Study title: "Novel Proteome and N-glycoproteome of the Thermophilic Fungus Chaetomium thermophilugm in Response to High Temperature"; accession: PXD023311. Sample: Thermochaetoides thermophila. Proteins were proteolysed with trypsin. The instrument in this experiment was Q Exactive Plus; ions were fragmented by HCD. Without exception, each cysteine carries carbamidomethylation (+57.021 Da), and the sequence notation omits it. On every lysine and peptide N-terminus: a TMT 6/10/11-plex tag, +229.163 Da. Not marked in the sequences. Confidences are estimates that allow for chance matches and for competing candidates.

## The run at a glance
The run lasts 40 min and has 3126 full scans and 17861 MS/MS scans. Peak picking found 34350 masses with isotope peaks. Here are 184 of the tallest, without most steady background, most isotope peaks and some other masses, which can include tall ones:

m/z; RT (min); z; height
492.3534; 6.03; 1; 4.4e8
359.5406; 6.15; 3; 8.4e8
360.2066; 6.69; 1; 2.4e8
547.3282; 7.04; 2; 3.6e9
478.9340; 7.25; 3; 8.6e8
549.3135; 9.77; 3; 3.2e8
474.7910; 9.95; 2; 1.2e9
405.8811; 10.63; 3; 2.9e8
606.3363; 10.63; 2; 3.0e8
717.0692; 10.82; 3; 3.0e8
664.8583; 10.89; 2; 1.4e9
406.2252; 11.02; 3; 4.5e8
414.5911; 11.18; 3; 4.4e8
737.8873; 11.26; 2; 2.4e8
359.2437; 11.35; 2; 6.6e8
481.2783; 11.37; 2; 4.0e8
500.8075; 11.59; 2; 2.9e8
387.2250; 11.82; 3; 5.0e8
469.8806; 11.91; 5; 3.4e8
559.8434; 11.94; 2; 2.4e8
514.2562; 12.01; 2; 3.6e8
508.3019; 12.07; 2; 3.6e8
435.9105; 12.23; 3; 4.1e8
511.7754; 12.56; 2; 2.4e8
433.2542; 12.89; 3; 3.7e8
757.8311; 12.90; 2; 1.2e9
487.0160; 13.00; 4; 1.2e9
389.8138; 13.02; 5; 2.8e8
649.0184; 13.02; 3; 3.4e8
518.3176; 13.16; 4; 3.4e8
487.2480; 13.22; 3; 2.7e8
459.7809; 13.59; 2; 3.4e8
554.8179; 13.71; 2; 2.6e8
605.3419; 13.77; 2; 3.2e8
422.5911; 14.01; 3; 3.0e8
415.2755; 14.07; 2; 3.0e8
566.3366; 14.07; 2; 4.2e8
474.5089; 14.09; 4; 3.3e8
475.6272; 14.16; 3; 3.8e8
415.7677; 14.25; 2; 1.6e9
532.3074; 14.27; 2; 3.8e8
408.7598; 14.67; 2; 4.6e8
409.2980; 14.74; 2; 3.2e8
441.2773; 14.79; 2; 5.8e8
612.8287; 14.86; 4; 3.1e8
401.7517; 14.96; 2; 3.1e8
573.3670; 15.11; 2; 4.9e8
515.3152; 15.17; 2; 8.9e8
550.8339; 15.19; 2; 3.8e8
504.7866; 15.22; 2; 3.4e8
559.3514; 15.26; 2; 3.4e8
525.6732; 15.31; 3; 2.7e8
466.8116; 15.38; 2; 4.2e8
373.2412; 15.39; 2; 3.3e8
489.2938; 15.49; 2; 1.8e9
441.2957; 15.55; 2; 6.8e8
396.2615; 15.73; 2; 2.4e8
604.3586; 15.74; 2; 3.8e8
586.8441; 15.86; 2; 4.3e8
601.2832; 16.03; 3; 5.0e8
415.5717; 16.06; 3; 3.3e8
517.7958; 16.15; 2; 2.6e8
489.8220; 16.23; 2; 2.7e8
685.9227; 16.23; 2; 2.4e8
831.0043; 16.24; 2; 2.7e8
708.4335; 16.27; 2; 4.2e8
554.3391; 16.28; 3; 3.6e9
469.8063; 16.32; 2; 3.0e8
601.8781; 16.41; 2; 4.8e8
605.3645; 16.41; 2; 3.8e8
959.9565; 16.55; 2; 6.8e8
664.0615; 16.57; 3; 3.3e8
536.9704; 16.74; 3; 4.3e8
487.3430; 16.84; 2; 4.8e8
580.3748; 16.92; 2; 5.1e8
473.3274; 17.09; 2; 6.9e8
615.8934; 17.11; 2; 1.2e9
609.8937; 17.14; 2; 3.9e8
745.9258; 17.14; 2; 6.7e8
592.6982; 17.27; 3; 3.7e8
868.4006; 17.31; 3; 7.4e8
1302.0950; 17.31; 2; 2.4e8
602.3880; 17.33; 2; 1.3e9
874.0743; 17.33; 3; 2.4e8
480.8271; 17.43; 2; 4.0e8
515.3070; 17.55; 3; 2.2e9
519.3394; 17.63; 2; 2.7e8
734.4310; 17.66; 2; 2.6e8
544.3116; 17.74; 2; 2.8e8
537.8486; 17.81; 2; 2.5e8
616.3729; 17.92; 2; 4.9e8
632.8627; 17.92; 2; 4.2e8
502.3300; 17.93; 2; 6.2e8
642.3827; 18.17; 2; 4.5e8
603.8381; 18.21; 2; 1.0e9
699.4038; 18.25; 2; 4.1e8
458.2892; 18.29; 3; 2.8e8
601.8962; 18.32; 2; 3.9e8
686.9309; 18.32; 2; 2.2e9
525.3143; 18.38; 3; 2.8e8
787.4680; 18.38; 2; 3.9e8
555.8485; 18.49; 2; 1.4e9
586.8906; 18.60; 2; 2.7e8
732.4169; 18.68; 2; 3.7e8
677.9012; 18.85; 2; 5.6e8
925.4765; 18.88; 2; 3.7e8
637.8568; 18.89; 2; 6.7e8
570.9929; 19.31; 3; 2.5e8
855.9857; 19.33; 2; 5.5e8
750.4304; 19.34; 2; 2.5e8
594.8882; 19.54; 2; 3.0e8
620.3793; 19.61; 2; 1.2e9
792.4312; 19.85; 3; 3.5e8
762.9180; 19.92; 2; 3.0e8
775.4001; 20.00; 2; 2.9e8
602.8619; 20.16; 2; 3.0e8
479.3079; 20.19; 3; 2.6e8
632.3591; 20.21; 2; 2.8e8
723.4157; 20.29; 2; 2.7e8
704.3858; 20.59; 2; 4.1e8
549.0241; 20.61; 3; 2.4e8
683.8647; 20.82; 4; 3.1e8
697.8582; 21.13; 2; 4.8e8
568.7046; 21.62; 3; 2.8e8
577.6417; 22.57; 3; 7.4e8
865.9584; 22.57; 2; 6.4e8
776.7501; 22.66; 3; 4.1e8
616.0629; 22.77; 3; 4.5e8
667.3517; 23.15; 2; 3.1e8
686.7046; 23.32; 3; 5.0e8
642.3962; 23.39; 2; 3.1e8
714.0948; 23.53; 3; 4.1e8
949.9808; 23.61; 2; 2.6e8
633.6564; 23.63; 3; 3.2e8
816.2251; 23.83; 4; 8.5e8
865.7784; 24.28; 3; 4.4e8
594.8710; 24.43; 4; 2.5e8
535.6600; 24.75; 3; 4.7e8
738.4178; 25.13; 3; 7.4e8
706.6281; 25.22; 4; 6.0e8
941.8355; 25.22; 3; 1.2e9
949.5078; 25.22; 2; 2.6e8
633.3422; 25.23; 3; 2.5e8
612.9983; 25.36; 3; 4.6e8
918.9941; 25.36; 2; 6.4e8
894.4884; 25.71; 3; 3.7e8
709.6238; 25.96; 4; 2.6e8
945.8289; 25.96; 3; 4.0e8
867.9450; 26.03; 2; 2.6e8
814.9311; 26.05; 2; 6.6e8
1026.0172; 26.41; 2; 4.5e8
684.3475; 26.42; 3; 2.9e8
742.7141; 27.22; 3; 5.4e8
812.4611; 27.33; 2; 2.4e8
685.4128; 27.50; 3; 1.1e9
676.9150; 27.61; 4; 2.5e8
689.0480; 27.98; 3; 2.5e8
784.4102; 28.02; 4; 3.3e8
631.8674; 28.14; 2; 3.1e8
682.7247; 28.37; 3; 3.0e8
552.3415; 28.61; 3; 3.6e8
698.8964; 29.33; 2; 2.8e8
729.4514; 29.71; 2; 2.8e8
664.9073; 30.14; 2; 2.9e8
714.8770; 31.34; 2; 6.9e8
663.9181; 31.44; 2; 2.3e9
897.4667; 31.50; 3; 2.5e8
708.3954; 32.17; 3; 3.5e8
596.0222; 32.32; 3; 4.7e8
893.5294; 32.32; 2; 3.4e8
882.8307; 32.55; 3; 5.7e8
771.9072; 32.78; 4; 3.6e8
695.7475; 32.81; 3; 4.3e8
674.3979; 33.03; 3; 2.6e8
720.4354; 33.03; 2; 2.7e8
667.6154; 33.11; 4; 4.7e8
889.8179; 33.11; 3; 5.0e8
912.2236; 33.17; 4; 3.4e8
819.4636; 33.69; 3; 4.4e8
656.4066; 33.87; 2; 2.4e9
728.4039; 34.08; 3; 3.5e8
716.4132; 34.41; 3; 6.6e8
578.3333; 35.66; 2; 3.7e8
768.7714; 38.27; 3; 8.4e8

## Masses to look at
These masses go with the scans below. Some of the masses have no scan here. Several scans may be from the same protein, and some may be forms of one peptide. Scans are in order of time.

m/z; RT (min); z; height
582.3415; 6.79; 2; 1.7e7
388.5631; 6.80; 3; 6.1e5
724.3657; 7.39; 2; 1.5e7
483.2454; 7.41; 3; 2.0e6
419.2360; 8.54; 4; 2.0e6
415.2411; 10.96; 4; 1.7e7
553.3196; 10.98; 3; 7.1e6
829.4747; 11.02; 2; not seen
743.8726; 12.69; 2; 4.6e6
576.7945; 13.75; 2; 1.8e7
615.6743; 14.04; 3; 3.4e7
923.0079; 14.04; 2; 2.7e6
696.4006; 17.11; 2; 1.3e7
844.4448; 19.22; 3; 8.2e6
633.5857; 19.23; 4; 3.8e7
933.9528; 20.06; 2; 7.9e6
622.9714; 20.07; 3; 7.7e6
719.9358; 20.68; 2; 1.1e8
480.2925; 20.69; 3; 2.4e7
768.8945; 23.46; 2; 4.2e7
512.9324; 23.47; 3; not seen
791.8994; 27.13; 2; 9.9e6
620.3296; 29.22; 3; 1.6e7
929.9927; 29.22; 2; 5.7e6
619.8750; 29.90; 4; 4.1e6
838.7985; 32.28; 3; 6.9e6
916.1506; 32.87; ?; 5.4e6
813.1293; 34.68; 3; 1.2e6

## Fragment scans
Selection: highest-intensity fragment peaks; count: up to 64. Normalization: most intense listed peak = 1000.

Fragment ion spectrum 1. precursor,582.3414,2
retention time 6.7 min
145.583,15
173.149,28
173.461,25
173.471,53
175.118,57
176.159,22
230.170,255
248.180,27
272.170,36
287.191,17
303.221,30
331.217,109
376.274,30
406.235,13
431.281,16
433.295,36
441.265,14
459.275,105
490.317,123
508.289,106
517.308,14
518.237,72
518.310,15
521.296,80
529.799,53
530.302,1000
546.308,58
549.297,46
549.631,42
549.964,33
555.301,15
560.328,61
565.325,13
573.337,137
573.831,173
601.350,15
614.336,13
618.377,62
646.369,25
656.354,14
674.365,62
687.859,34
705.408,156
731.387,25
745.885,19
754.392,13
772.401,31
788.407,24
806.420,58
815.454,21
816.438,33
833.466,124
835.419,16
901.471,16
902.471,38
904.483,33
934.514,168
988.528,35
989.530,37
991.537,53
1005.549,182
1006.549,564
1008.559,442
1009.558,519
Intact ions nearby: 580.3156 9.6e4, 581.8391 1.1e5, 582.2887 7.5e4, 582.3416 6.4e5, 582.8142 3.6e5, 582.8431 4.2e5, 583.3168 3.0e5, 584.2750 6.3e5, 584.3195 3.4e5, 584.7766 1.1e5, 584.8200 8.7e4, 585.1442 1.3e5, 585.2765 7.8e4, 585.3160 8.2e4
Peak annotations: whole tag (230.170), a1+ (303.221), b1+ (331.217), y1+ (376.274), a2+ (431.281), y2+ (433.295), b2-H2O+ (441.265), b2+ (459.275), y3+ (490.317), a3+ (518.310), b3+ (546.308), prec-H2O++ (573.337), prec-NH3++ (573.831), y4-NH3+ (601.350), y4+ (618.377), a4+ (646.369), b4-H2O+ (656.354), b4+ (674.365), y5+ (705.408), b5+ (731.387), b6+ (788.407), y6-H2O+ (815.454), y6-NH3+ (816.438), y6+ (833.466)
Top candidate: TQSQGGK, 0.99
Protein: Pentafunctional AROM polypeptide (CTHT_0008860, G0S061, Chaetomium thermophilum)

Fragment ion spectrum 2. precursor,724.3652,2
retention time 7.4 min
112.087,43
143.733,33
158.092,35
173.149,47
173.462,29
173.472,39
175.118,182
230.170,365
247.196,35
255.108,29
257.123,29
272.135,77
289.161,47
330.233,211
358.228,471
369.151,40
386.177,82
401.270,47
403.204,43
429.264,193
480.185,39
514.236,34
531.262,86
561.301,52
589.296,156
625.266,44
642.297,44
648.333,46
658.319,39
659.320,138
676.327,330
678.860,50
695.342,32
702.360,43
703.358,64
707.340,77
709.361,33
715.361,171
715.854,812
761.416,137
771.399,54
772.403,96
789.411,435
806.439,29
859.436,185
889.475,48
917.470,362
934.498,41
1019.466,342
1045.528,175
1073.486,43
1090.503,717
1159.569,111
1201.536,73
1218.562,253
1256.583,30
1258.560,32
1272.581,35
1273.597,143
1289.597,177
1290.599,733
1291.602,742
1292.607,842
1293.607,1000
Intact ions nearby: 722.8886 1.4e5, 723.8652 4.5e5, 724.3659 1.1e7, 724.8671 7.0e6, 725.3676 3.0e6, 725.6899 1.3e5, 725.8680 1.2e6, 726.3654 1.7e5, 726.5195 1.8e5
Peak annotations: immonium R-NH3 (112.087), y1-NH3+ (158.092), y1+ (175.118), whole tag (230.170), int. QQ (257.123), y2-NH3+ (272.135), y2+ (289.161), a1+ (330.233), b1+ (358.228), y3-NH3+ (386.177), a2+ (401.270), y3+ (403.204), b2+ (429.264), y4-NH3+ (514.236), y4+ (531.262), a3+ (561.301), b3+ (589.296), y5-NH3+ (642.297), a4+ (648.333), b4-H2O+ (658.319), y5+ (659.320), b4+ (676.327), prec-H2O++ (715.361), prec-NH3++ (715.854), a5+ (761.416), b5-H2O+ (771.399), y6+ (772.403), b5+ (789.411), y7+ (859.436), a6+ (889.475), b6+ (917.470), y8+ (1019.466), b7+ (1045.528), y9-NH3+ (1073.486), y9+ (1090.503), b8+ (1159.569), b9-NH3+ (1256.583)
Top candidate: QACSIQQNNR, 0.99
Protein: Fe2OG dioxygenase domain-containing protein (CTHT_0064990, G0SG45, Chaetomium thermophilum)

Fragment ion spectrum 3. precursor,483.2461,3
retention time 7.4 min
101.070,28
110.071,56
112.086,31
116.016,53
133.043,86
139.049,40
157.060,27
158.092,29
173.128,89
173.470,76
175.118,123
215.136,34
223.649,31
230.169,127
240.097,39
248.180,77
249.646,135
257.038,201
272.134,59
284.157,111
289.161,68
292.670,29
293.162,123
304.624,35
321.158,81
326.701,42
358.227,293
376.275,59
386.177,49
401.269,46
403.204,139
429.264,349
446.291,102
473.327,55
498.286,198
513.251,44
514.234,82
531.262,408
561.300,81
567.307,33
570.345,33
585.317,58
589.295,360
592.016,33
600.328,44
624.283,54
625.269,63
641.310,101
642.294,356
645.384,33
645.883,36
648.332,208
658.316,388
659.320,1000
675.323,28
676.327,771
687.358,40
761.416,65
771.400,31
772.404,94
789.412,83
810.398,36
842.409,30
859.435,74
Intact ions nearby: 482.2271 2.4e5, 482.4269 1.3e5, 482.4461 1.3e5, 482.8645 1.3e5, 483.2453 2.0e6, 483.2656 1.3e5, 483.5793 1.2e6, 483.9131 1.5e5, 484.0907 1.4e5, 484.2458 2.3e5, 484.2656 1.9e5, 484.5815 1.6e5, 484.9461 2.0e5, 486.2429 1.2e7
The same neutral mass as scan 2, at another charge and at about the same time. Shared peaks include scan 2's b5+, y1+, y2+, y3+, y4+, y5+, y6+ and y7+.
Peak annotations: immonium Q (101.070), immonium R-NH3 (112.086), immonium C(cam) (133.043), y1-NH3+ (158.092), y1+ (175.118), whole tag (230.169), y2-NH3+ (272.134), y2+ (289.161), b1+ (358.227), y3-NH3+ (386.177), a2+ (401.269), y3+ (403.204), b2+ (429.264), y4-H2O+ (513.251), y4-NH3+ (514.234), y4+ (531.262), a3+ (561.300), b3+ (589.295), y5-NH3+ (642.294), a4+ (648.332), b4-H2O+ (658.316), y5+ (659.320), b4+ (676.327), a5+ (761.416), b5-H2O+ (771.400), y6+ (772.404), b5+ (789.412), y7-NH3+ (842.409), y7+ (859.435)
Top candidate: QACSIQQNNR, 0.99
Protein: Fe2OG dioxygenase domain-containing protein (CTHT_0064990, G0SG45, Chaetomium thermophilum)

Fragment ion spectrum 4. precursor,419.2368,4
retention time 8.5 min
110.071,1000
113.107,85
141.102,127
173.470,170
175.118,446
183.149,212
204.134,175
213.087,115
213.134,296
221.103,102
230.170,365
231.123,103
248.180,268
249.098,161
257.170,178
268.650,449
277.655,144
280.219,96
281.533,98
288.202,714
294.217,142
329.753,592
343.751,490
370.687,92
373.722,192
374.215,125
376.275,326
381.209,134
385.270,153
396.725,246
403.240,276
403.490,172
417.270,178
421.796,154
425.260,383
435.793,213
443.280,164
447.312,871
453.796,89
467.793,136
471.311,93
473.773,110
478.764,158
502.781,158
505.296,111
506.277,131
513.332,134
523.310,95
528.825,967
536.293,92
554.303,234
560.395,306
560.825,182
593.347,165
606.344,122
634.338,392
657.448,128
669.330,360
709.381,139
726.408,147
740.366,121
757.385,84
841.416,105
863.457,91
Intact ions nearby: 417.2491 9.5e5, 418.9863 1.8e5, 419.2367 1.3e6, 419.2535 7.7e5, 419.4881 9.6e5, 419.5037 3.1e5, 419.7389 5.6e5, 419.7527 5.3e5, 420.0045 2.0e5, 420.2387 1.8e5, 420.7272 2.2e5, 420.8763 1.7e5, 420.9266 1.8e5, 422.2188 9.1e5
Peak annotations: immonium H (110.071), y1+ (175.118), y3++ (213.134), whole tag (230.170), y4-H2O++ (268.650), y4++ (277.655), y2+ (288.202), b1++ (294.217), b2++ (343.751), y6++ (370.687), prec-CH4SO++++ (403.240), prec-CH4SO++++ isotope (403.490), b3++ (417.270), y3+ (425.260), b4++ (467.793), y4-H2O+ (536.293), y4+ (554.303), b6++ (560.825), y5+ (669.330), y6+ (740.366), y7+ (841.416)
Top candidate: KVM(ox)TADEHLR, 0.90
Protein: Fe2OG dioxygenase domain-containing protein (CTHT_0064990, G0SG45, Chaetomium thermophilum)

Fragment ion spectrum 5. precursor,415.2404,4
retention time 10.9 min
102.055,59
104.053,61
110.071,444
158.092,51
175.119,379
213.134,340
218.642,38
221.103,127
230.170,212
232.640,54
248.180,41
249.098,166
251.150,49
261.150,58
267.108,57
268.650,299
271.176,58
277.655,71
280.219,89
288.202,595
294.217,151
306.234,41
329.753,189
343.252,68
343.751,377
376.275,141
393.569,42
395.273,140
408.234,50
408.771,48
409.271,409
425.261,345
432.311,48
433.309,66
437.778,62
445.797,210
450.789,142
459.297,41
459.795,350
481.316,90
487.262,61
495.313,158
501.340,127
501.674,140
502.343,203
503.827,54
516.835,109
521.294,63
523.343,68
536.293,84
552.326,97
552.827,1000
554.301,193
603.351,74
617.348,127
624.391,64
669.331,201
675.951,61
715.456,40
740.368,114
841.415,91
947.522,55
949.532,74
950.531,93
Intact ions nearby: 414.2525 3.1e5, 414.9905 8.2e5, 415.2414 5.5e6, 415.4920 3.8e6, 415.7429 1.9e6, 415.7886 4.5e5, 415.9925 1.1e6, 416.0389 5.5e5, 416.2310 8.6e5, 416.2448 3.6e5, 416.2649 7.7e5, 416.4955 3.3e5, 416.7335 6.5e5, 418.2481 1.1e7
Relative to scan 4, the neutral mass is about 15.99 Da lighter. Shared peaks include scan 4's y2+, y3+, y3++, y4+, y4++, y5+, y6+ and y7+. Moved by the same mass, divided by the ion's charge: scan 4's b3++ to 409.271, b4++ to 459.795, b6++ to 552.827.
Peak annotations: immonium E (102.055), immonium M (104.053), immonium H (110.071), y1-NH3+ (158.092), y1+ (175.119), y3++ (213.134), whole tag (230.170), int. EH-H2O (249.098), int. HL (251.150), int. EH (267.108), y4-H2O++ (268.650), y2-NH3+ (271.176), y4++ (277.655), y2+ (288.202), b1++ (294.217), b2++ (343.751), y3-NH3+ (408.234), b3++ (409.271), y3+ (425.261), b4-H2O++ (450.789), b4++ (459.795), b5++ (495.313), y4-H2O+ (536.293), b6++ (552.827), y4+ (554.301), b7++ (617.348), y5+ (669.331), y6+ (740.368), y7+ (841.415)
Top candidate: KVMTADEHLR, 0.99
Protein: Fe2OG dioxygenase domain-containing protein (CTHT_0064990, G0SG45, Chaetomium thermophilum)

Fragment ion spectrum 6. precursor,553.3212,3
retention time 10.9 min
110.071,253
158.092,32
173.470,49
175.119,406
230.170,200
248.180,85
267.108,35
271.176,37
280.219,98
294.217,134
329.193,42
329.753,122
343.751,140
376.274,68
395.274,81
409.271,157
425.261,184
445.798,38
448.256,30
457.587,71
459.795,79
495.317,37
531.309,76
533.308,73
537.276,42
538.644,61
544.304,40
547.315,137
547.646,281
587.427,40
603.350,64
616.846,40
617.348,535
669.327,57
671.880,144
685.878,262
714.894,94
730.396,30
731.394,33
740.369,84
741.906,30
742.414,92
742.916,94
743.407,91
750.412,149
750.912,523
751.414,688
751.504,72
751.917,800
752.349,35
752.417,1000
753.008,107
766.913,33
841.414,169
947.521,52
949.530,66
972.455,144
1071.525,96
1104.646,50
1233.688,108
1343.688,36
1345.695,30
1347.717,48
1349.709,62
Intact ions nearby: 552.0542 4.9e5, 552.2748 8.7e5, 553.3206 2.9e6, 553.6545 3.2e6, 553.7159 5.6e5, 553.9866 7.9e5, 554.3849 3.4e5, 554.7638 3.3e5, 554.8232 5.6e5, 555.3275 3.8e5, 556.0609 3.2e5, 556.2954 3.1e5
Same neutral mass as scan 5, in a different charge state and at about the same time. Shared peaks include scan 5's b4++, b5++, b7++, y1+, y3+, y5+, y6+ and y7+.
Peak annotations: immonium H (110.071), y1-NH3+ (158.092), y1+ (175.119), whole tag (230.170), y2-NH3+ (271.176), b1++ (294.217), b2++ (343.751), b3++ (409.271), y3+ (425.261), b4++ (459.795), b5++ (495.317), y4-NH3+ (537.276), prec-H2O+++ (547.315), prec-NH3+++ (547.646), b1+ (587.427), b7++ (617.348), y5+ (669.327), b8++ (685.878), y6+ (740.369), b9++ (742.414), b9++ isotope (742.916), y7+ (841.414), y8+ (972.455), y9+ (1071.525), b6+ (1104.646), b7+ (1233.688)
Top candidate: KVMTADEHLR, 0.99
Protein: Fe2OG dioxygenase domain-containing protein (CTHT_0064990, G0SG45, Chaetomium thermophilum)

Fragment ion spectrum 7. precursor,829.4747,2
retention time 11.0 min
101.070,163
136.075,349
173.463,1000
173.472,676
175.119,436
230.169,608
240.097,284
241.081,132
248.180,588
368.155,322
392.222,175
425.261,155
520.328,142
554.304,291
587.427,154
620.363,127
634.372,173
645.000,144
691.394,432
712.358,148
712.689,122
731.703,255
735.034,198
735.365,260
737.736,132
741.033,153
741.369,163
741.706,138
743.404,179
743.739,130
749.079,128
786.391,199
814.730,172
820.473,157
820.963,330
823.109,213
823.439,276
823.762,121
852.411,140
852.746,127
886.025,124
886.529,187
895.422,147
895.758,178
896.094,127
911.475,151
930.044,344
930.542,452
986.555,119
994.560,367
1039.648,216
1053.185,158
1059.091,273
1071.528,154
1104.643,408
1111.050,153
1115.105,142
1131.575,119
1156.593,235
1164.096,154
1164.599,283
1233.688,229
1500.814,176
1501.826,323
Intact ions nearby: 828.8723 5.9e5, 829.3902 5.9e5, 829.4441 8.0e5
Same neutral mass as scan 5, in a different charge state and at about the same time. The peaks in common include scan 5's y1+, y3+ and y4+.
Peak annotations: y1+ (175.119), whole tag (230.169), y3+ (425.261), y4+ (554.304), b1+ (587.427), prec-H2O++ (820.473), prec-NH3++ (820.963), y9+ (1071.528), b6+ (1104.643), b7+ (1233.688)
Top candidate: KVMTADEHLR, 0.90
Protein: Fe2OG dioxygenase domain-containing protein (CTHT_0064990, G0SG45, Chaetomium thermophilum)

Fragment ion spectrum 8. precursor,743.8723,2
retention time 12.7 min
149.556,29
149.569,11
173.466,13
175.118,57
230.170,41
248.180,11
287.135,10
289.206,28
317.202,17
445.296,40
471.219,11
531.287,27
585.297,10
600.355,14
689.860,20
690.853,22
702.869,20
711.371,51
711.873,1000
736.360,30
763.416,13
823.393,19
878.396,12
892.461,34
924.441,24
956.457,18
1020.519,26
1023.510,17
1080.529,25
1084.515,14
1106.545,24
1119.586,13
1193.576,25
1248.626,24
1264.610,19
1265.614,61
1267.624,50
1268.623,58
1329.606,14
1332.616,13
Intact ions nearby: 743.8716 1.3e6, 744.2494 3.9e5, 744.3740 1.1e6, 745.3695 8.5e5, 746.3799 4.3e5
Peak annotations: y1+ (175.118), whole tag (230.170), y2-NH3+ (287.135), a1+ (289.206), b1+ (317.202), y4+ (531.287), b4-CH4SO+ (600.355), prec-CH4SO++ (711.873), b5-CH4SO+ (763.416), y6+ (823.393), b6-CH4SO+ (892.461), y7+ (924.441), b6+ (956.457), b7-CH4SO+ (1020.519), y8+ (1023.510), b7+ (1084.515), y9-CH4SO+ (1106.545), b8-CH4SO+ (1119.586), b9-CH4SO+ (1248.626)
Top candidate: SM(ox)VTYEQVER, 0.90
Protein: Phenylalanine--tRNA ligase alpha subunit (CTHT_0027130, G0S6W7, Chaetomium thermophilum)

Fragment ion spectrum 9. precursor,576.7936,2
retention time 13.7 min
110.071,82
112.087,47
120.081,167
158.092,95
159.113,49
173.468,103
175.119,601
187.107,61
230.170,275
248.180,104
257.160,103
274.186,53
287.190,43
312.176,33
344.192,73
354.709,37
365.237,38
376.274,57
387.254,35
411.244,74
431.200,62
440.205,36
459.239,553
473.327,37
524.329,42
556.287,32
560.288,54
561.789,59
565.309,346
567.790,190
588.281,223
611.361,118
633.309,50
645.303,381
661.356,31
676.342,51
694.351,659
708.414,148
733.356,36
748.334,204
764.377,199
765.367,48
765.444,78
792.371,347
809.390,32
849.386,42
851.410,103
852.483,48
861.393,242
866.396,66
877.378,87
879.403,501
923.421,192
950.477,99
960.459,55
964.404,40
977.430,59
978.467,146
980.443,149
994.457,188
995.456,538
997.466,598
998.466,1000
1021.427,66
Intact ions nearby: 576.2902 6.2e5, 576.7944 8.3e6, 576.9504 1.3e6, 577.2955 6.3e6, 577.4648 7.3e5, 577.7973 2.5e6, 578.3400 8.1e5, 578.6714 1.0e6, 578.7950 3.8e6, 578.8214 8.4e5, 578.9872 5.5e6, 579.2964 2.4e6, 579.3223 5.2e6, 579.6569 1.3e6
Peak annotations: immonium R-NH3 (112.087), immonium F (120.081), y1-NH3+ (158.092), int. SV-CO (159.113), y1+ (175.119), int. SV (187.107), whole tag (230.170), y2-NH3+ (257.160), y2+ (274.186), b1+ (287.190), y3-NH3+ (344.192), b3+ (459.239), a4+ (560.288), y5+ (565.309), prec-H2O++ (567.790), b4+ (588.281), b5+ (645.303), y6-H2O+ (676.342), y6+ (694.351), a6+ (764.377), b6+ (792.371), a7+ (851.410), b7-H2O+ (861.393), y8+ (866.396), b7+ (879.403), a8+ (950.477), b8-H2O+ (960.459), b8+ (978.467)
Top candidate: GGDEGFSVR, 0.99
Protein: Protein PAL1 (CTHT_0007960, G0RZX4, Chaetomium thermophilum)

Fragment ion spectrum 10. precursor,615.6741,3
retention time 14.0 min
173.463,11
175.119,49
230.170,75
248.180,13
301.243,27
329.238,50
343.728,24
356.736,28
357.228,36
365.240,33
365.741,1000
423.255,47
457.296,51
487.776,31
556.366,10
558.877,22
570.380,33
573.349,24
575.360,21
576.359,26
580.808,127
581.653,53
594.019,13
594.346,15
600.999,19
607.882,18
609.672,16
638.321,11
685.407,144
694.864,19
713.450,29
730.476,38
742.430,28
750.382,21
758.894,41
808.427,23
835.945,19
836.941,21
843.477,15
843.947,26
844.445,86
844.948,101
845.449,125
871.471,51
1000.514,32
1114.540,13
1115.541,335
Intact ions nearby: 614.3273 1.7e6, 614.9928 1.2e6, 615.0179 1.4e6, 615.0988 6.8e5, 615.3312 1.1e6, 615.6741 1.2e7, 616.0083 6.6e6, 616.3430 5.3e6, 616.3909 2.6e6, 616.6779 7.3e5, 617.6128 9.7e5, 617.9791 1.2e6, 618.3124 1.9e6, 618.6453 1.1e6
Peak annotations: y1+ (175.119), whole tag (230.170), a1+ (301.243), b1+ (329.238), y4-H2O++ (356.736), y4-NH3++ (357.228), y4++ (365.741), y5++ (423.255), b2+ (457.296), y6++ (487.776), int. PTK (556.366), b3+ (570.380), y8++ (580.808), prec-H2O+++ (609.672), y9++ (638.321), b4+ (685.407), y10++ (694.864), y4-NH3+ (713.450), y4+ (730.476), b5+ (742.430), y11-NH3++ (750.382), y11++ (758.894), b11++ (835.945), a6+ (843.477), b6+ (871.471), b7+ (1000.514), b8+ (1115.541)
Top candidate: VQLDGEEDPTKR, 0.99
Protein: Pentafunctional AROM polypeptide (CTHT_0008860, G0S061, Chaetomium thermophilum)

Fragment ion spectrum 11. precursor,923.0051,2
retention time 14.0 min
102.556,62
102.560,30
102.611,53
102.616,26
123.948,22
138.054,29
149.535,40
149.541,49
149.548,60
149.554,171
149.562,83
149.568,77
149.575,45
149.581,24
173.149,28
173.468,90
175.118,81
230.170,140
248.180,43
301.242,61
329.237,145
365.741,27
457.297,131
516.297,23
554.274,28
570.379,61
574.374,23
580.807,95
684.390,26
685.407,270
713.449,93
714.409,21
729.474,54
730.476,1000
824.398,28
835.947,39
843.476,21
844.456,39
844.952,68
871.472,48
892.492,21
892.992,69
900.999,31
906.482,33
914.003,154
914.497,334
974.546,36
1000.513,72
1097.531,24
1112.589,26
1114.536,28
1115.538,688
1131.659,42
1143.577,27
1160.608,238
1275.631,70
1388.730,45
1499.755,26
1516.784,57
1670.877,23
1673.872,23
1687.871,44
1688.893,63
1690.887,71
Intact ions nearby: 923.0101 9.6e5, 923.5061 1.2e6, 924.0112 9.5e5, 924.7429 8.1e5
The same neutral mass as scan 10, in a different charge state and at about the same time. Shared peaks include scan 10's b4+, b6+, b7+, b8+, b11++, y1+, y4+ and y8++.
Peak annotations: y1+ (175.118), whole tag (230.170), a1+ (301.242), b1+ (329.237), b2+ (457.297), b3+ (570.379), y8++ (580.807), b4+ (685.407), y4-NH3+ (713.449), y4+ (730.476), b11++ (835.947), a6+ (843.476), b6+ (871.472), prec-H2O++ (914.003), prec-NH3++ (914.497), y6+ (974.546), b7+ (1000.513), b8-H2O+ (1097.531), b8+ (1115.538), y8-NH3+ (1143.577), y8+ (1160.608), y9+ (1275.631), y10+ (1388.730), y11-NH3+ (1499.755), y11+ (1516.784)
Top candidate: VQLDGEEDPTKR, 0.99
Protein: Pentafunctional AROM polypeptide (CTHT_0008860, G0S061, Chaetomium thermophilum)

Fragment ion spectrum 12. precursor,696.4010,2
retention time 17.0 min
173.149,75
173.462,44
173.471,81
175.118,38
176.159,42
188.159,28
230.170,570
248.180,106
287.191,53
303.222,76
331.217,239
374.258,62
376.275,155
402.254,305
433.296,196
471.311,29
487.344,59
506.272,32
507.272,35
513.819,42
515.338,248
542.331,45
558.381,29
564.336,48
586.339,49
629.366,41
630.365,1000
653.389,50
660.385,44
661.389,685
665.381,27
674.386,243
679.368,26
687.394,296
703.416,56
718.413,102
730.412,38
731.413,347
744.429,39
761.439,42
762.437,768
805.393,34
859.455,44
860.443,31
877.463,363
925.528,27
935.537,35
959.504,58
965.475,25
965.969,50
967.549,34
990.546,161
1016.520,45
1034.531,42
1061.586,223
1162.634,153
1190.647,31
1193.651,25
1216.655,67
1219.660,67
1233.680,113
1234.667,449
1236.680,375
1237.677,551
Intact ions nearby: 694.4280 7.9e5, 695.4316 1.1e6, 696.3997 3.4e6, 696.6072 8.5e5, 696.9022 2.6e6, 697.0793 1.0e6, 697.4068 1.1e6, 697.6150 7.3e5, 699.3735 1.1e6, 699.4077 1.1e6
Peak annotations: whole tag (230.170), a1+ (303.222), b1+ (331.217), a2+ (374.258), y1+ (376.275), b2+ (402.254), y2+ (433.296), a3+ (487.344), b3+ (515.338), y3+ (564.336), b4+ (630.365), y4+ (661.389), prec-H2O++ (687.394), a5+ (703.416), b5+ (731.413), y5-H2O+ (744.429), y5+ (762.437), y6-H2O+ (859.455), y6-NH3+ (860.443), y6+ (877.463), b7+ (959.504), y7+ (990.546), b8+ (1016.520), y8+ (1061.586)
Top candidate: TAIDTPMGK, 0.99
Protein: Pentafunctional AROM polypeptide (CTHT_0008860, G0S061, Chaetomium thermophilum)

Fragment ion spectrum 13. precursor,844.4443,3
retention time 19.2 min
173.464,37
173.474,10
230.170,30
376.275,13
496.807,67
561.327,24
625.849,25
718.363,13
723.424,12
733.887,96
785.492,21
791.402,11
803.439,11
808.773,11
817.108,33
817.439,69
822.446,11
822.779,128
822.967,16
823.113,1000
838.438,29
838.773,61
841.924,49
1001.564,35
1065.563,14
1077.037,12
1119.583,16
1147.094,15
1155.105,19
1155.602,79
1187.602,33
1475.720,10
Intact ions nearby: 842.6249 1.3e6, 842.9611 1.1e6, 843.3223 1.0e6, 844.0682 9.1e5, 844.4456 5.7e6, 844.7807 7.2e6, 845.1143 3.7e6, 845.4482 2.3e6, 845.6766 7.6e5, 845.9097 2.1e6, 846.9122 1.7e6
Peak annotations: whole tag (230.170), y1+ (376.275), y6++ (496.807), y7++ (561.327), y8++ (625.849), y4+ (723.424), y10++ (733.887), b3-CH4SO+ (785.492), y11++ (791.402), prec-CH4SO+++ (823.113), prec-H2O+++ (838.438), prec-NH3+++ (838.773), y12++ (841.924), b5-CH4SO+ (1001.564), b5+ (1065.563), b9-CH4SO+ (1475.720)
Top candidate: M(ox)KDTDSEEEIREAFK, 0.99
Protein: Calmodulin (CTHT_0067840, G0SGW8, Chaetomium thermophilum)

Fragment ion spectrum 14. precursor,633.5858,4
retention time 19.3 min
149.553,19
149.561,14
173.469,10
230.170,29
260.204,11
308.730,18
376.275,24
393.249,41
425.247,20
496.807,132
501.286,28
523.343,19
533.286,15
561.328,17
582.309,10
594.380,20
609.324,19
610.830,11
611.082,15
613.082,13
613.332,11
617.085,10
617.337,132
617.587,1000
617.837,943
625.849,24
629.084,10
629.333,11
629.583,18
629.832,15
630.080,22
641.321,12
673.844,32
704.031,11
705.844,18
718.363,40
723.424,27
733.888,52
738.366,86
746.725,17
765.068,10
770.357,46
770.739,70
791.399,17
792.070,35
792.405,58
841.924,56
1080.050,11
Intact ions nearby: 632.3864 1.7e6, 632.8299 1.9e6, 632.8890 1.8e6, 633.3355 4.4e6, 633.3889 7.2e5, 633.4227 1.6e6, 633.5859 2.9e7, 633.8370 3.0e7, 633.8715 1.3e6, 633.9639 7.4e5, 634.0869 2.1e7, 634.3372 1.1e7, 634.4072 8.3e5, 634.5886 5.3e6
Same neutral mass as scan 13, in a different charge state and at about the same time. The peaks in common include that scan's y1+, y4+, y6++, y7++, y8++, y10++, y11++ and y12++.
Peak annotations: whole tag (230.170), y1+ (376.275), b3++ (425.247), y6++ (496.807), y2+ (523.343), b5++ (533.286), y7++ (561.328), y3+ (594.380), y8-NH3++ (617.337), prec-CH4SO++++ (617.587), prec-CH4SO++++ isotope (617.837), y8++ (625.849), prec-H2O++++ (629.084), prec-NH3++++ (629.333), prec-NH3++++ isotope (629.583), prec-NH3++++ 2nd isotope (629.832), prec-NH3++++ 3rd isotope (630.080), b7++ (641.321), b8++ (705.844), y4+ (723.424), y10++ (733.888), b9++ (770.357), y11++ (791.399), y12++ (841.924)
Top candidate: M(ox)KDTDSEEEIREAFK, 0.99
Protein: Calmodulin (CTHT_0067840, G0SGW8, Chaetomium thermophilum)

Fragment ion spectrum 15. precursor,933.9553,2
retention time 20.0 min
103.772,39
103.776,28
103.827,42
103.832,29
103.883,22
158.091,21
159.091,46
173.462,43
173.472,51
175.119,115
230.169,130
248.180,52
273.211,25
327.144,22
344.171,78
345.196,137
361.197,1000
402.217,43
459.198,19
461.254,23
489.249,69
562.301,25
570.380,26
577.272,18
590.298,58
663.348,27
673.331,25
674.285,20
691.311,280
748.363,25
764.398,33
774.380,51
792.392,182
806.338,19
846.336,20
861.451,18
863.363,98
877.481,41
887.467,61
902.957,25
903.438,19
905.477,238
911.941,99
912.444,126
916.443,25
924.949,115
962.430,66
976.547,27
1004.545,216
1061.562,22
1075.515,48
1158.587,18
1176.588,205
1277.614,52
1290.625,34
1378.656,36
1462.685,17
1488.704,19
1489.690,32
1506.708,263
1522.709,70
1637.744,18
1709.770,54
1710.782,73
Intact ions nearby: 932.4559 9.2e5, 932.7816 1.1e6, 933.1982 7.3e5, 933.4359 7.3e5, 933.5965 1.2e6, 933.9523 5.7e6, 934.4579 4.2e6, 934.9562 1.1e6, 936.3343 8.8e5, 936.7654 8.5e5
Peak annotations: y1-NH3+ (158.091), immonium W (159.091), y1+ (175.119), whole tag (230.169), y2-NH3+ (344.171), b1+ (345.196), y2+ (361.197), b2+ (402.217), y3-NH3+ (459.198), a3+ (461.254), b3+ (489.249), a4+ (562.301), y4+ (577.272), b4+ (590.298), b5-H2O+ (673.331), y5-NH3+ (674.285), y5+ (691.311), a6+ (764.398), b6-H2O+ (774.380), b6+ (792.392), y6+ (806.338), y7-NH3+ (846.336), y7+ (863.363), a7+ (877.481), b7-H2O+ (887.467), b7+ (905.477), prec-H2O++ (924.949), y8+ (962.430), a8+ (976.547), b8+ (1004.545), b9+ (1061.562), y9+ (1075.515), b10-H2O+ (1158.587), b10+ (1176.588), y11+ (1277.614), b11+ (1290.625), y12+ (1378.656), b13-H2O+ (1488.704), b13-NH3+ (1489.690), b13+ (1506.708), y14+ (1522.709)
Top candidate: DGSTTTLVGDNTDWR, 0.99
Protein: Pentafunctional AROM polypeptide (CTHT_0008860, G0S061, Chaetomium thermophilum)

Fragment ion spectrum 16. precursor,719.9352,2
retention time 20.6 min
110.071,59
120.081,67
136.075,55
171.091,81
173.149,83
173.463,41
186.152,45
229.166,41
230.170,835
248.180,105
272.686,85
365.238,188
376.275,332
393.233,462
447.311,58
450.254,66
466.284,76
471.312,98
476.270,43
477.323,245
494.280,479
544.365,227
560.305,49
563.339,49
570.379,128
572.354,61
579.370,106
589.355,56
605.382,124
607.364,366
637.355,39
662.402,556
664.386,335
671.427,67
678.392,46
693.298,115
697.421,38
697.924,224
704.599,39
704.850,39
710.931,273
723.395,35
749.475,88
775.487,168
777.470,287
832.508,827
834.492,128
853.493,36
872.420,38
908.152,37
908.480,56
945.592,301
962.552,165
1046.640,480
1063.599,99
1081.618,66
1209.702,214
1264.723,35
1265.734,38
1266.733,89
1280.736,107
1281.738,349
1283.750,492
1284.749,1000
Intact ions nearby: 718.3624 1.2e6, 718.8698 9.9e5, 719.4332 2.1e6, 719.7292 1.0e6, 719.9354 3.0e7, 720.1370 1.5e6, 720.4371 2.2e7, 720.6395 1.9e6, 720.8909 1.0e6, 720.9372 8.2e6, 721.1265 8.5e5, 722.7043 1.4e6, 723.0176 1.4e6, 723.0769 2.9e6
Peak annotations: immonium Y (136.075), whole tag (230.170), a1+ (365.238), y1+ (376.275), b1+ (393.233), a2+ (466.284), b2-H2O+ (476.270), y2+ (477.323), b2+ (494.280), a3+ (579.370), b3-H2O+ (589.355), y3+ (605.382), b3+ (607.364), y4+ (662.402), b4+ (664.386), prec-H2O++ (710.931), a5+ (749.475), y5+ (775.487), b5+ (777.470), y6+ (832.508), b6+ (834.492), y7+ (945.592), b7+ (962.552), y8+ (1046.640), b8+ (1063.599)
Top candidate: YTIGLGQTK, 0.99
Protein: Hydroxymethylglutaryl-CoA synthase (CTHT_0043740, G0S8X1, Chaetomium thermophilum)

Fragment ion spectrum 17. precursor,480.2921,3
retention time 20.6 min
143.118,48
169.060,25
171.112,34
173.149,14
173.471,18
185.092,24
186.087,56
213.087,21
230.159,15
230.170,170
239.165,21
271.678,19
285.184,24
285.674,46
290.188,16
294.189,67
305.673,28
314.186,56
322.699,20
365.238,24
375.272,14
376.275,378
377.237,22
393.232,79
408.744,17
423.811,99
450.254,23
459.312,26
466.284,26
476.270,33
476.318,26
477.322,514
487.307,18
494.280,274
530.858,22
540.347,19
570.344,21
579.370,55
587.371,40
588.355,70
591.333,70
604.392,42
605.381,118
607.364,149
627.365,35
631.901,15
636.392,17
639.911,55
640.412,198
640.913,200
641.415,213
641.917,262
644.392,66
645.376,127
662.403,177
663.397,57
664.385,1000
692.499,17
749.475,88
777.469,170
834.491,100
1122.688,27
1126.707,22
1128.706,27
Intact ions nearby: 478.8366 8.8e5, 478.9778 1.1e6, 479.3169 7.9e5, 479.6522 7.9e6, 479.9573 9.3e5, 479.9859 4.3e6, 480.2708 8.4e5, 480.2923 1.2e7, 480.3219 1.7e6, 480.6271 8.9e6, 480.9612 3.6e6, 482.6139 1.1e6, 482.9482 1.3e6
Same neutral mass as scan 16, in a different charge state and at about the same time. Shared peaks include that scan's b3+, b4+, b5+, b6+, y1+, y2+, y3+ and y4+.
Peak annotations: int. IG-CO (143.118), int. IG (171.112), int. GQ (186.087), y2-H2O++ (230.159), whole tag (230.170), y2++ (239.165), y3-H2O++ (294.189), y4-H2O++ (322.699), a1+ (365.238), y1+ (376.275), b1+ (393.232), y2-H2O+ (459.312), a2+ (466.284), b2-H2O+ (476.270), y2+ (477.322), b2+ (494.280), a3+ (579.370), y3-H2O+ (587.371), y3-NH3+ (588.355), y3+ (605.381), b3+ (607.364), a4+ (636.392), y4-H2O+ (644.392), y4-NH3+ (645.376), y4+ (662.403), b4+ (664.385), a5+ (749.475), b5+ (777.469), b6+ (834.491)
Top candidate: YTIGLGQTK, 0.99
Protein: Hydroxymethylglutaryl-CoA synthase (CTHT_0043740, G0S8X1, Chaetomium thermophilum)

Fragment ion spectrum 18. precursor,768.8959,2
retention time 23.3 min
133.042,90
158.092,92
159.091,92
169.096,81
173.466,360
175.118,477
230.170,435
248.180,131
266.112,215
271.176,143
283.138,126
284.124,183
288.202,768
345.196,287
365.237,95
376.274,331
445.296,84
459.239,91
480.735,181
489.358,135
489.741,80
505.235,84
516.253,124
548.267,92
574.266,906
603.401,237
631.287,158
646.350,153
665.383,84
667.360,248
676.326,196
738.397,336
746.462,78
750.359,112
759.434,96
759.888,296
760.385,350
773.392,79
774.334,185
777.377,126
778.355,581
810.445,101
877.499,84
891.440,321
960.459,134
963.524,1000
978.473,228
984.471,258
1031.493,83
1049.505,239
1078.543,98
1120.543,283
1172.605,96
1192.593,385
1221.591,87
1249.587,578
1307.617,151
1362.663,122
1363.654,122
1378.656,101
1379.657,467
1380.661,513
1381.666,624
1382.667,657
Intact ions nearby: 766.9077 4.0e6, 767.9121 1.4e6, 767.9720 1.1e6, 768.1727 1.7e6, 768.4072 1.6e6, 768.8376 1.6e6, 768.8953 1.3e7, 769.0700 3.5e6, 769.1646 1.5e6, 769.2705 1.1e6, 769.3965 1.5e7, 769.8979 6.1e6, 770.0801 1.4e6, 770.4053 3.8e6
Peak annotations: y1-NH3+ (158.092), y1+ (175.118), whole tag (230.170), y2-NH3+ (271.176), y2+ (288.202), b1+ (345.196), b2+ (459.239), b3+ (574.266), b4+ (631.287), y6+ (646.350), a5+ (750.359), y7+ (759.434), prec-H2O++ (759.888), prec-NH3++ (760.385), b5+ (778.355), b6+ (891.440), b7-H2O+ (960.459), y9+ (963.524), b7+ (978.473), b8-H2O+ (1031.493), b8+ (1049.505), y10+ (1078.543), b9+ (1120.543), y11+ (1192.593), a10+ (1221.591), b10+ (1249.587), b11+ (1362.663)
Top candidate: DNN(deam)GFISAAELR, 0.99
Protein: Calmodulin (CTHT_0067840, G0SGW8, Chaetomium thermophilum)

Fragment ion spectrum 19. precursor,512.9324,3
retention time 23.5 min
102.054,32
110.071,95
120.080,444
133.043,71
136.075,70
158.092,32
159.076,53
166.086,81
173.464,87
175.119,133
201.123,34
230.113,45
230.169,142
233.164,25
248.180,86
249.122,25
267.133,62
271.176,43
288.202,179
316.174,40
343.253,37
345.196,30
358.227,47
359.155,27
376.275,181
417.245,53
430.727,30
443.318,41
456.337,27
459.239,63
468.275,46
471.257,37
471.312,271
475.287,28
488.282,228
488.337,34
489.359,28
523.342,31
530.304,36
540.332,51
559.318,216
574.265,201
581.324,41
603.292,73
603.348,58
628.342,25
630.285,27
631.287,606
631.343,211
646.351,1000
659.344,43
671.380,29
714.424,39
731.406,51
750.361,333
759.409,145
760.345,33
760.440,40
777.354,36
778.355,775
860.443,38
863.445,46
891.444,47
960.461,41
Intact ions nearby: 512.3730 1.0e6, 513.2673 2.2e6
Same neutral mass as scan 18, in a different charge state and at about the same time. Shared peaks include that scan's b2+, b3+, b4+, b5+, b6+, y1+, y2+ and y6+.
Peak annotations: immonium E (102.054), immonium F (120.080), y1-NH3+ (158.092), int. SA (159.076), y1+ (175.119), int. IS (201.123), int. SAA (230.113), whole tag (230.169), y2-NH3+ (271.176), y2+ (288.202), b1+ (345.196), int. SAAE (359.155), y3+ (417.245), b2+ (459.239), y4-NH3+ (471.257), y4+ (488.282), y5+ (559.318), b3+ (574.265), a4+ (603.292), y6-H2O+ (628.342), b4+ (631.287), y6+ (646.351), a5+ (750.361), b5-H2O+ (760.345), b5+ (778.355), a6+ (863.445), b6+ (891.444), b7-H2O+ (960.461)
Top candidate: DNN(deam)GFISAAELR, 0.98
Protein: Calmodulin (CTHT_0067840, G0SGW8, Chaetomium thermophilum)

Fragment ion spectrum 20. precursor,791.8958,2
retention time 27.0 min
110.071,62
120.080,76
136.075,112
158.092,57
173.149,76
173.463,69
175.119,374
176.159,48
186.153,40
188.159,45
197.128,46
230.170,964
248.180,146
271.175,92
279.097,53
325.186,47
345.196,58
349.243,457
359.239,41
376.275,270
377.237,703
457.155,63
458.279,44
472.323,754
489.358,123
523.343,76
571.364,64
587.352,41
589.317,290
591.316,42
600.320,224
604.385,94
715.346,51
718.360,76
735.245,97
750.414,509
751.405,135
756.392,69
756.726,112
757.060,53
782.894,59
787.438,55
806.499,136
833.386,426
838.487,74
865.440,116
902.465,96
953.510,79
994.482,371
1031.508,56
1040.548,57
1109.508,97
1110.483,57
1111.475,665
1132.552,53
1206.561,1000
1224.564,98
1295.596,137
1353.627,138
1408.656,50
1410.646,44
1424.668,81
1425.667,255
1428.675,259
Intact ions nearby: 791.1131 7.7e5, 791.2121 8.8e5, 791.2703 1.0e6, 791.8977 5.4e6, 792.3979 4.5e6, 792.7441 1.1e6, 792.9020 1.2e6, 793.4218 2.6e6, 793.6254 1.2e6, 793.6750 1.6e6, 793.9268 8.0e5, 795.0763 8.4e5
Peak annotations: immonium F (120.080), immonium Y (136.075), y1-NH3+ (158.092), y1+ (175.119), whole tag (230.170), y2-NH3+ (271.175), int. DY (279.097), a1+ (349.243), y3+ (359.239), b1+ (377.237), int. PDED (457.155), y4+ (472.323), y5+ (587.352), b3+ (589.317), b4+ (718.360), int. PDEDYD (735.245), y6+ (750.414), prec-H2O++ (782.894), b5+ (833.386), y7+ (865.440), y8+ (994.482), y9+ (1109.508), b7+ (1111.475), y10+ (1206.561), b8+ (1224.564), b9+ (1295.596)
Top candidate: FPDEDYDLALR, 0.99
Protein: Pentafunctional AROM polypeptide (CTHT_0008860, G0S061, Chaetomium thermophilum)

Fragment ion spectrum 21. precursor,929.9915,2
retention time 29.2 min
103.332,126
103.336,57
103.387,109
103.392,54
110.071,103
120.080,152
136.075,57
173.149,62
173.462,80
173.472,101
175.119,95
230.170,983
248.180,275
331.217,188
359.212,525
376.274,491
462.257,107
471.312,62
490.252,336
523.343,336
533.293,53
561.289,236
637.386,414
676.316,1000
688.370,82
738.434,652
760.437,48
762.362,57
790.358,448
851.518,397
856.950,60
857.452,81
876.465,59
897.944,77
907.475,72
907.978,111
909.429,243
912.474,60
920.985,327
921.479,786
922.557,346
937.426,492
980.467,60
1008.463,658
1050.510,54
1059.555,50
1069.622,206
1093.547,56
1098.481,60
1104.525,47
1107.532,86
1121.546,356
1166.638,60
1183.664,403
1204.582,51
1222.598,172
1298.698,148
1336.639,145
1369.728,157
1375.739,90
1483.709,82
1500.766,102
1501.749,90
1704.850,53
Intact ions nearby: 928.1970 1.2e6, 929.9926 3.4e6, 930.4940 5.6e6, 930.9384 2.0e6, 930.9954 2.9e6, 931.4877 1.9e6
Peak annotations: immonium F (120.080), whole tag (230.170), a1+ (331.217), b1+ (359.212), y1+ (376.274), a2+ (462.257), b2+ (490.252), y2+ (523.343), a3+ (533.293), b3+ (561.289), y3+ (637.386), b4+ (676.316), y4+ (738.434), a5+ (762.362), b5+ (790.358), y5+ (851.518), a6+ (909.429), prec-H2O++ (920.985), prec-NH3++ (921.479), y6+ (922.557), b6+ (937.426), a7+ (980.467), b7+ (1008.463), y7+ (1069.622), a8+ (1093.547), b8-NH3+ (1104.525), b8+ (1121.546), y8-NH3+ (1166.638), y8+ (1183.664), b9-H2O+ (1204.582), b9+ (1222.598), y9+ (1298.698), b10+ (1336.639), y10+ (1369.728), b11+ (1483.709), y11+ (1500.766)
Top candidate: EMADNFALTNFK, 0.99
Protein: Pentafunctional AROM polypeptide (CTHT_0008860, G0S061, Chaetomium thermophilum)

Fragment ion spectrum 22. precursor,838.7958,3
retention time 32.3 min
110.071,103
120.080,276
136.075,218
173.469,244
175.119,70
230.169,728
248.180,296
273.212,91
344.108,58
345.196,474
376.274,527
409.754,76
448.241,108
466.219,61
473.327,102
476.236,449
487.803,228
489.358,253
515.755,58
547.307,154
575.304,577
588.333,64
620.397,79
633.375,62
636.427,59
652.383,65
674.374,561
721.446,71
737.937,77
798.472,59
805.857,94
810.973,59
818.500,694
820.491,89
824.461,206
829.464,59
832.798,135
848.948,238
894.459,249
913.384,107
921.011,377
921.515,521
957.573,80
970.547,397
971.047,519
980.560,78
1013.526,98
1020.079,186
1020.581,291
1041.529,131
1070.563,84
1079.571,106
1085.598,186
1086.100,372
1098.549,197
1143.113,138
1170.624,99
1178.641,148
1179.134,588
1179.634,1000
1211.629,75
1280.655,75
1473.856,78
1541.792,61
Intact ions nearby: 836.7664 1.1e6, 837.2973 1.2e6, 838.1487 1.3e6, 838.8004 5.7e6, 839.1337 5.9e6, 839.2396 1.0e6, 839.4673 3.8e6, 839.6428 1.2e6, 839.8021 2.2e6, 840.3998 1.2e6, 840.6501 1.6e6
Peak annotations: immonium F (120.080), immonium Y (136.075), whole tag (230.169), b1+ (345.196), y1+ (376.274), y5++ (409.754), a2+ (448.241), b2+ (476.236), y6++ (487.803), y2+ (489.358), a3+ (547.307), b3+ (575.304), y3+ (620.397), y9++ (652.383), b4+ (674.374), y4+ (721.446), y12++ (810.973), y5+ (818.500), prec-H2O+++ (832.798), b13++ (848.948), b6+ (894.459), y14++ (921.011), y14++ isotope (921.515), y6-NH3+ (957.573), y15++ (970.547), y15++ isotope (971.047), b16++ (1013.526), y16++ (1020.079), y16++ isotope (1020.581), b7+ (1041.529), y17++ (1085.598), y17++ isotope (1086.100), b8+ (1098.549), b9+ (1211.629), b10-H2O+ (1280.655), y11+ (1473.856)
Top candidate: DMVVYGFGLSLERPTMIK, 0.99
Protein: Phenylalanine--tRNA ligase alpha subunit (CTHT_0027130, G0S6W7, Chaetomium thermophilum)

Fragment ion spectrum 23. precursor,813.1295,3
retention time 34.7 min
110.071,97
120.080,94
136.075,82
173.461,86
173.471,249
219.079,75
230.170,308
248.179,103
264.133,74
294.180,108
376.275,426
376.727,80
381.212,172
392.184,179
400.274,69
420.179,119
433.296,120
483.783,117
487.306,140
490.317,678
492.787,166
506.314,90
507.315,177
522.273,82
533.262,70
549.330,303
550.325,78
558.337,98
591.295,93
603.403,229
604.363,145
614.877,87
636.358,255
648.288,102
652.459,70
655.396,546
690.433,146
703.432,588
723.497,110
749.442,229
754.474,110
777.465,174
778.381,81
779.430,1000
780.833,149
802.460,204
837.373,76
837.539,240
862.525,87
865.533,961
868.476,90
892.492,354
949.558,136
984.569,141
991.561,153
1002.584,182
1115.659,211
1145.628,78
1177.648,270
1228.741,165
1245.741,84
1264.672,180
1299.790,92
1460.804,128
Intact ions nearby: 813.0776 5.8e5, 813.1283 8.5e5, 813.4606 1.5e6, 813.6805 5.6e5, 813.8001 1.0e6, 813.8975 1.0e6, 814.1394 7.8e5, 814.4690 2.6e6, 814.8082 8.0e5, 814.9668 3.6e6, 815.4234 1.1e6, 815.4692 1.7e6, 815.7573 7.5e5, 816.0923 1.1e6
Peak annotations: immonium F (120.080), whole tag (230.170), y1+ (376.275), y2+ (433.296), y3+ (490.317), y4+ (603.403), b3+ (604.363), y5+ (690.433), b4+ (703.432), y6+ (777.465), y7+ (892.492), b7-H2O+ (984.569), y8+ (991.561), b7+ (1002.584), b8+ (1115.659), y10-CH4SO+ (1145.628), b9+ (1228.741), b10+ (1299.790)
Top candidate: FVQVPTTLLAM(ox)VDSSIGGK, 0.99
Protein: Pentafunctional AROM polypeptide (CTHT_0008860, G0S061, Chaetomium thermophilum)

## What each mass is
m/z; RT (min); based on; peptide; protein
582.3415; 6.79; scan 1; TQSQGGK; Pentafunctional AROM polypeptide (G0S061)
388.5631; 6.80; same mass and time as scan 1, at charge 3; TQSQGGK; Pentafunctional AROM polypeptide (G0S061)
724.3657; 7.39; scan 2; QACSIQQNNR; Fe2OG dioxygenase domain-containing protein (G0SG45)
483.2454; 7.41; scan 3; QACSIQQNNR; Fe2OG dioxygenase domain-containing protein (G0SG45)
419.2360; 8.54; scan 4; KVM(ox)TADEHLR; Fe2OG dioxygenase domain-containing protein (G0SG45)
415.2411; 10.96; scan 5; KVMTADEHLR; Fe2OG dioxygenase domain-containing protein (G0SG45)
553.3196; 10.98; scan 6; KVMTADEHLR; Fe2OG dioxygenase domain-containing protein (G0SG45)
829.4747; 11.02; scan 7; KVMTADEHLR; Fe2OG dioxygenase domain-containing protein (G0SG45)
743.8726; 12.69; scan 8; SM(ox)VTYEQVER; Phenylalanine--tRNA ligase alpha subunit (G0S6W7)
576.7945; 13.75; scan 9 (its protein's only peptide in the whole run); GGDEGFSVR; Protein PAL1 (G0RZX4) (rests on one peptide)
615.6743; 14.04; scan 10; VQLDGEEDPTKR; Pentafunctional AROM polypeptide (G0S061)
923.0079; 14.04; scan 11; VQLDGEEDPTKR; Pentafunctional AROM polypeptide (G0S061)
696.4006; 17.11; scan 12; TAIDTPMGK; Pentafunctional AROM polypeptide (G0S061)
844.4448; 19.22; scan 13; M(ox)KDTDSEEEIREAFK; Calmodulin (G0SGW8)
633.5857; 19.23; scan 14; M(ox)KDTDSEEEIREAFK; Calmodulin (G0SGW8)
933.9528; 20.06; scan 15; DGSTTTLVGDNTDWR; Pentafunctional AROM polypeptide (G0S061)
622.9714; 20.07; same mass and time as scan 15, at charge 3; DGSTTTLVGDNTDWR; Pentafunctional AROM polypeptide (G0S061)
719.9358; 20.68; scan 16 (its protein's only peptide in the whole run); YTIGLGQTK; Hydroxymethylglutaryl-CoA synthase (G0S8X1) (rests on one peptide)
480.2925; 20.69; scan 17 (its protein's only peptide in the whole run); YTIGLGQTK; Hydroxymethylglutaryl-CoA synthase (G0S8X1) (rests on one peptide)
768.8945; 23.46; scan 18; DNN(deam)GFISAAELR; Calmodulin (G0SGW8)
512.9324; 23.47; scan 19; DNN(deam)GFISAAELR; Calmodulin (G0SGW8)
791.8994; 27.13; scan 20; FPDEDYDLALR; Pentafunctional AROM polypeptide (G0S061)
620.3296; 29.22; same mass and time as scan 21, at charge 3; EMADNFALTNFK; Pentafunctional AROM polypeptide (G0S061)
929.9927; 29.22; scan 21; EMADNFALTNFK; Pentafunctional AROM polypeptide (G0S061)
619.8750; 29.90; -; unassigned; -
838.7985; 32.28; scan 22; DMVVYGFGLSLERPTMIK; Phenylalanine--tRNA ligase alpha subunit (G0S6W7)
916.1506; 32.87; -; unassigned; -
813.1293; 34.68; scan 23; FVQVPTTLLAM(ox)VDSSIGGK; Pentafunctional AROM polypeptide (G0S061)

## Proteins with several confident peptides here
- Scans 1, 10, 11, 12, 15, 20, 21 and 23: 7 peptides of Pentafunctional AROM polypeptide (CTHT_0008860, G0S061, Chaetomium thermophilum). These scans cover residues 141-168, 844-855, 1121-1138, 1214-1225 and 1382-1396 of its 1581 residues.
- Scans 2, 3, 4, 5, 6 and 7: 2 peptides of Fe2OG dioxygenase domain-containing protein (CTHT_0064990, G0SG45, Chaetomium thermophilum). These scans cover residues 68-77 and 344-353 of its 384 residues.
- Scans 8 and 22: 2 peptides of Phenylalanine--tRNA ligase alpha subunit (CTHT_0027130, G0S6W7, Chaetomium thermophilum). These scans cover residues 51-60 and 445-462 of its 492 residues.
- Scans 13, 14, 18 and 19: 2 peptides of Calmodulin (CTHT_0067840, G0SGW8, Chaetomium thermophilum). These scans cover residues 77-91 and 96-107 of its 149 residues.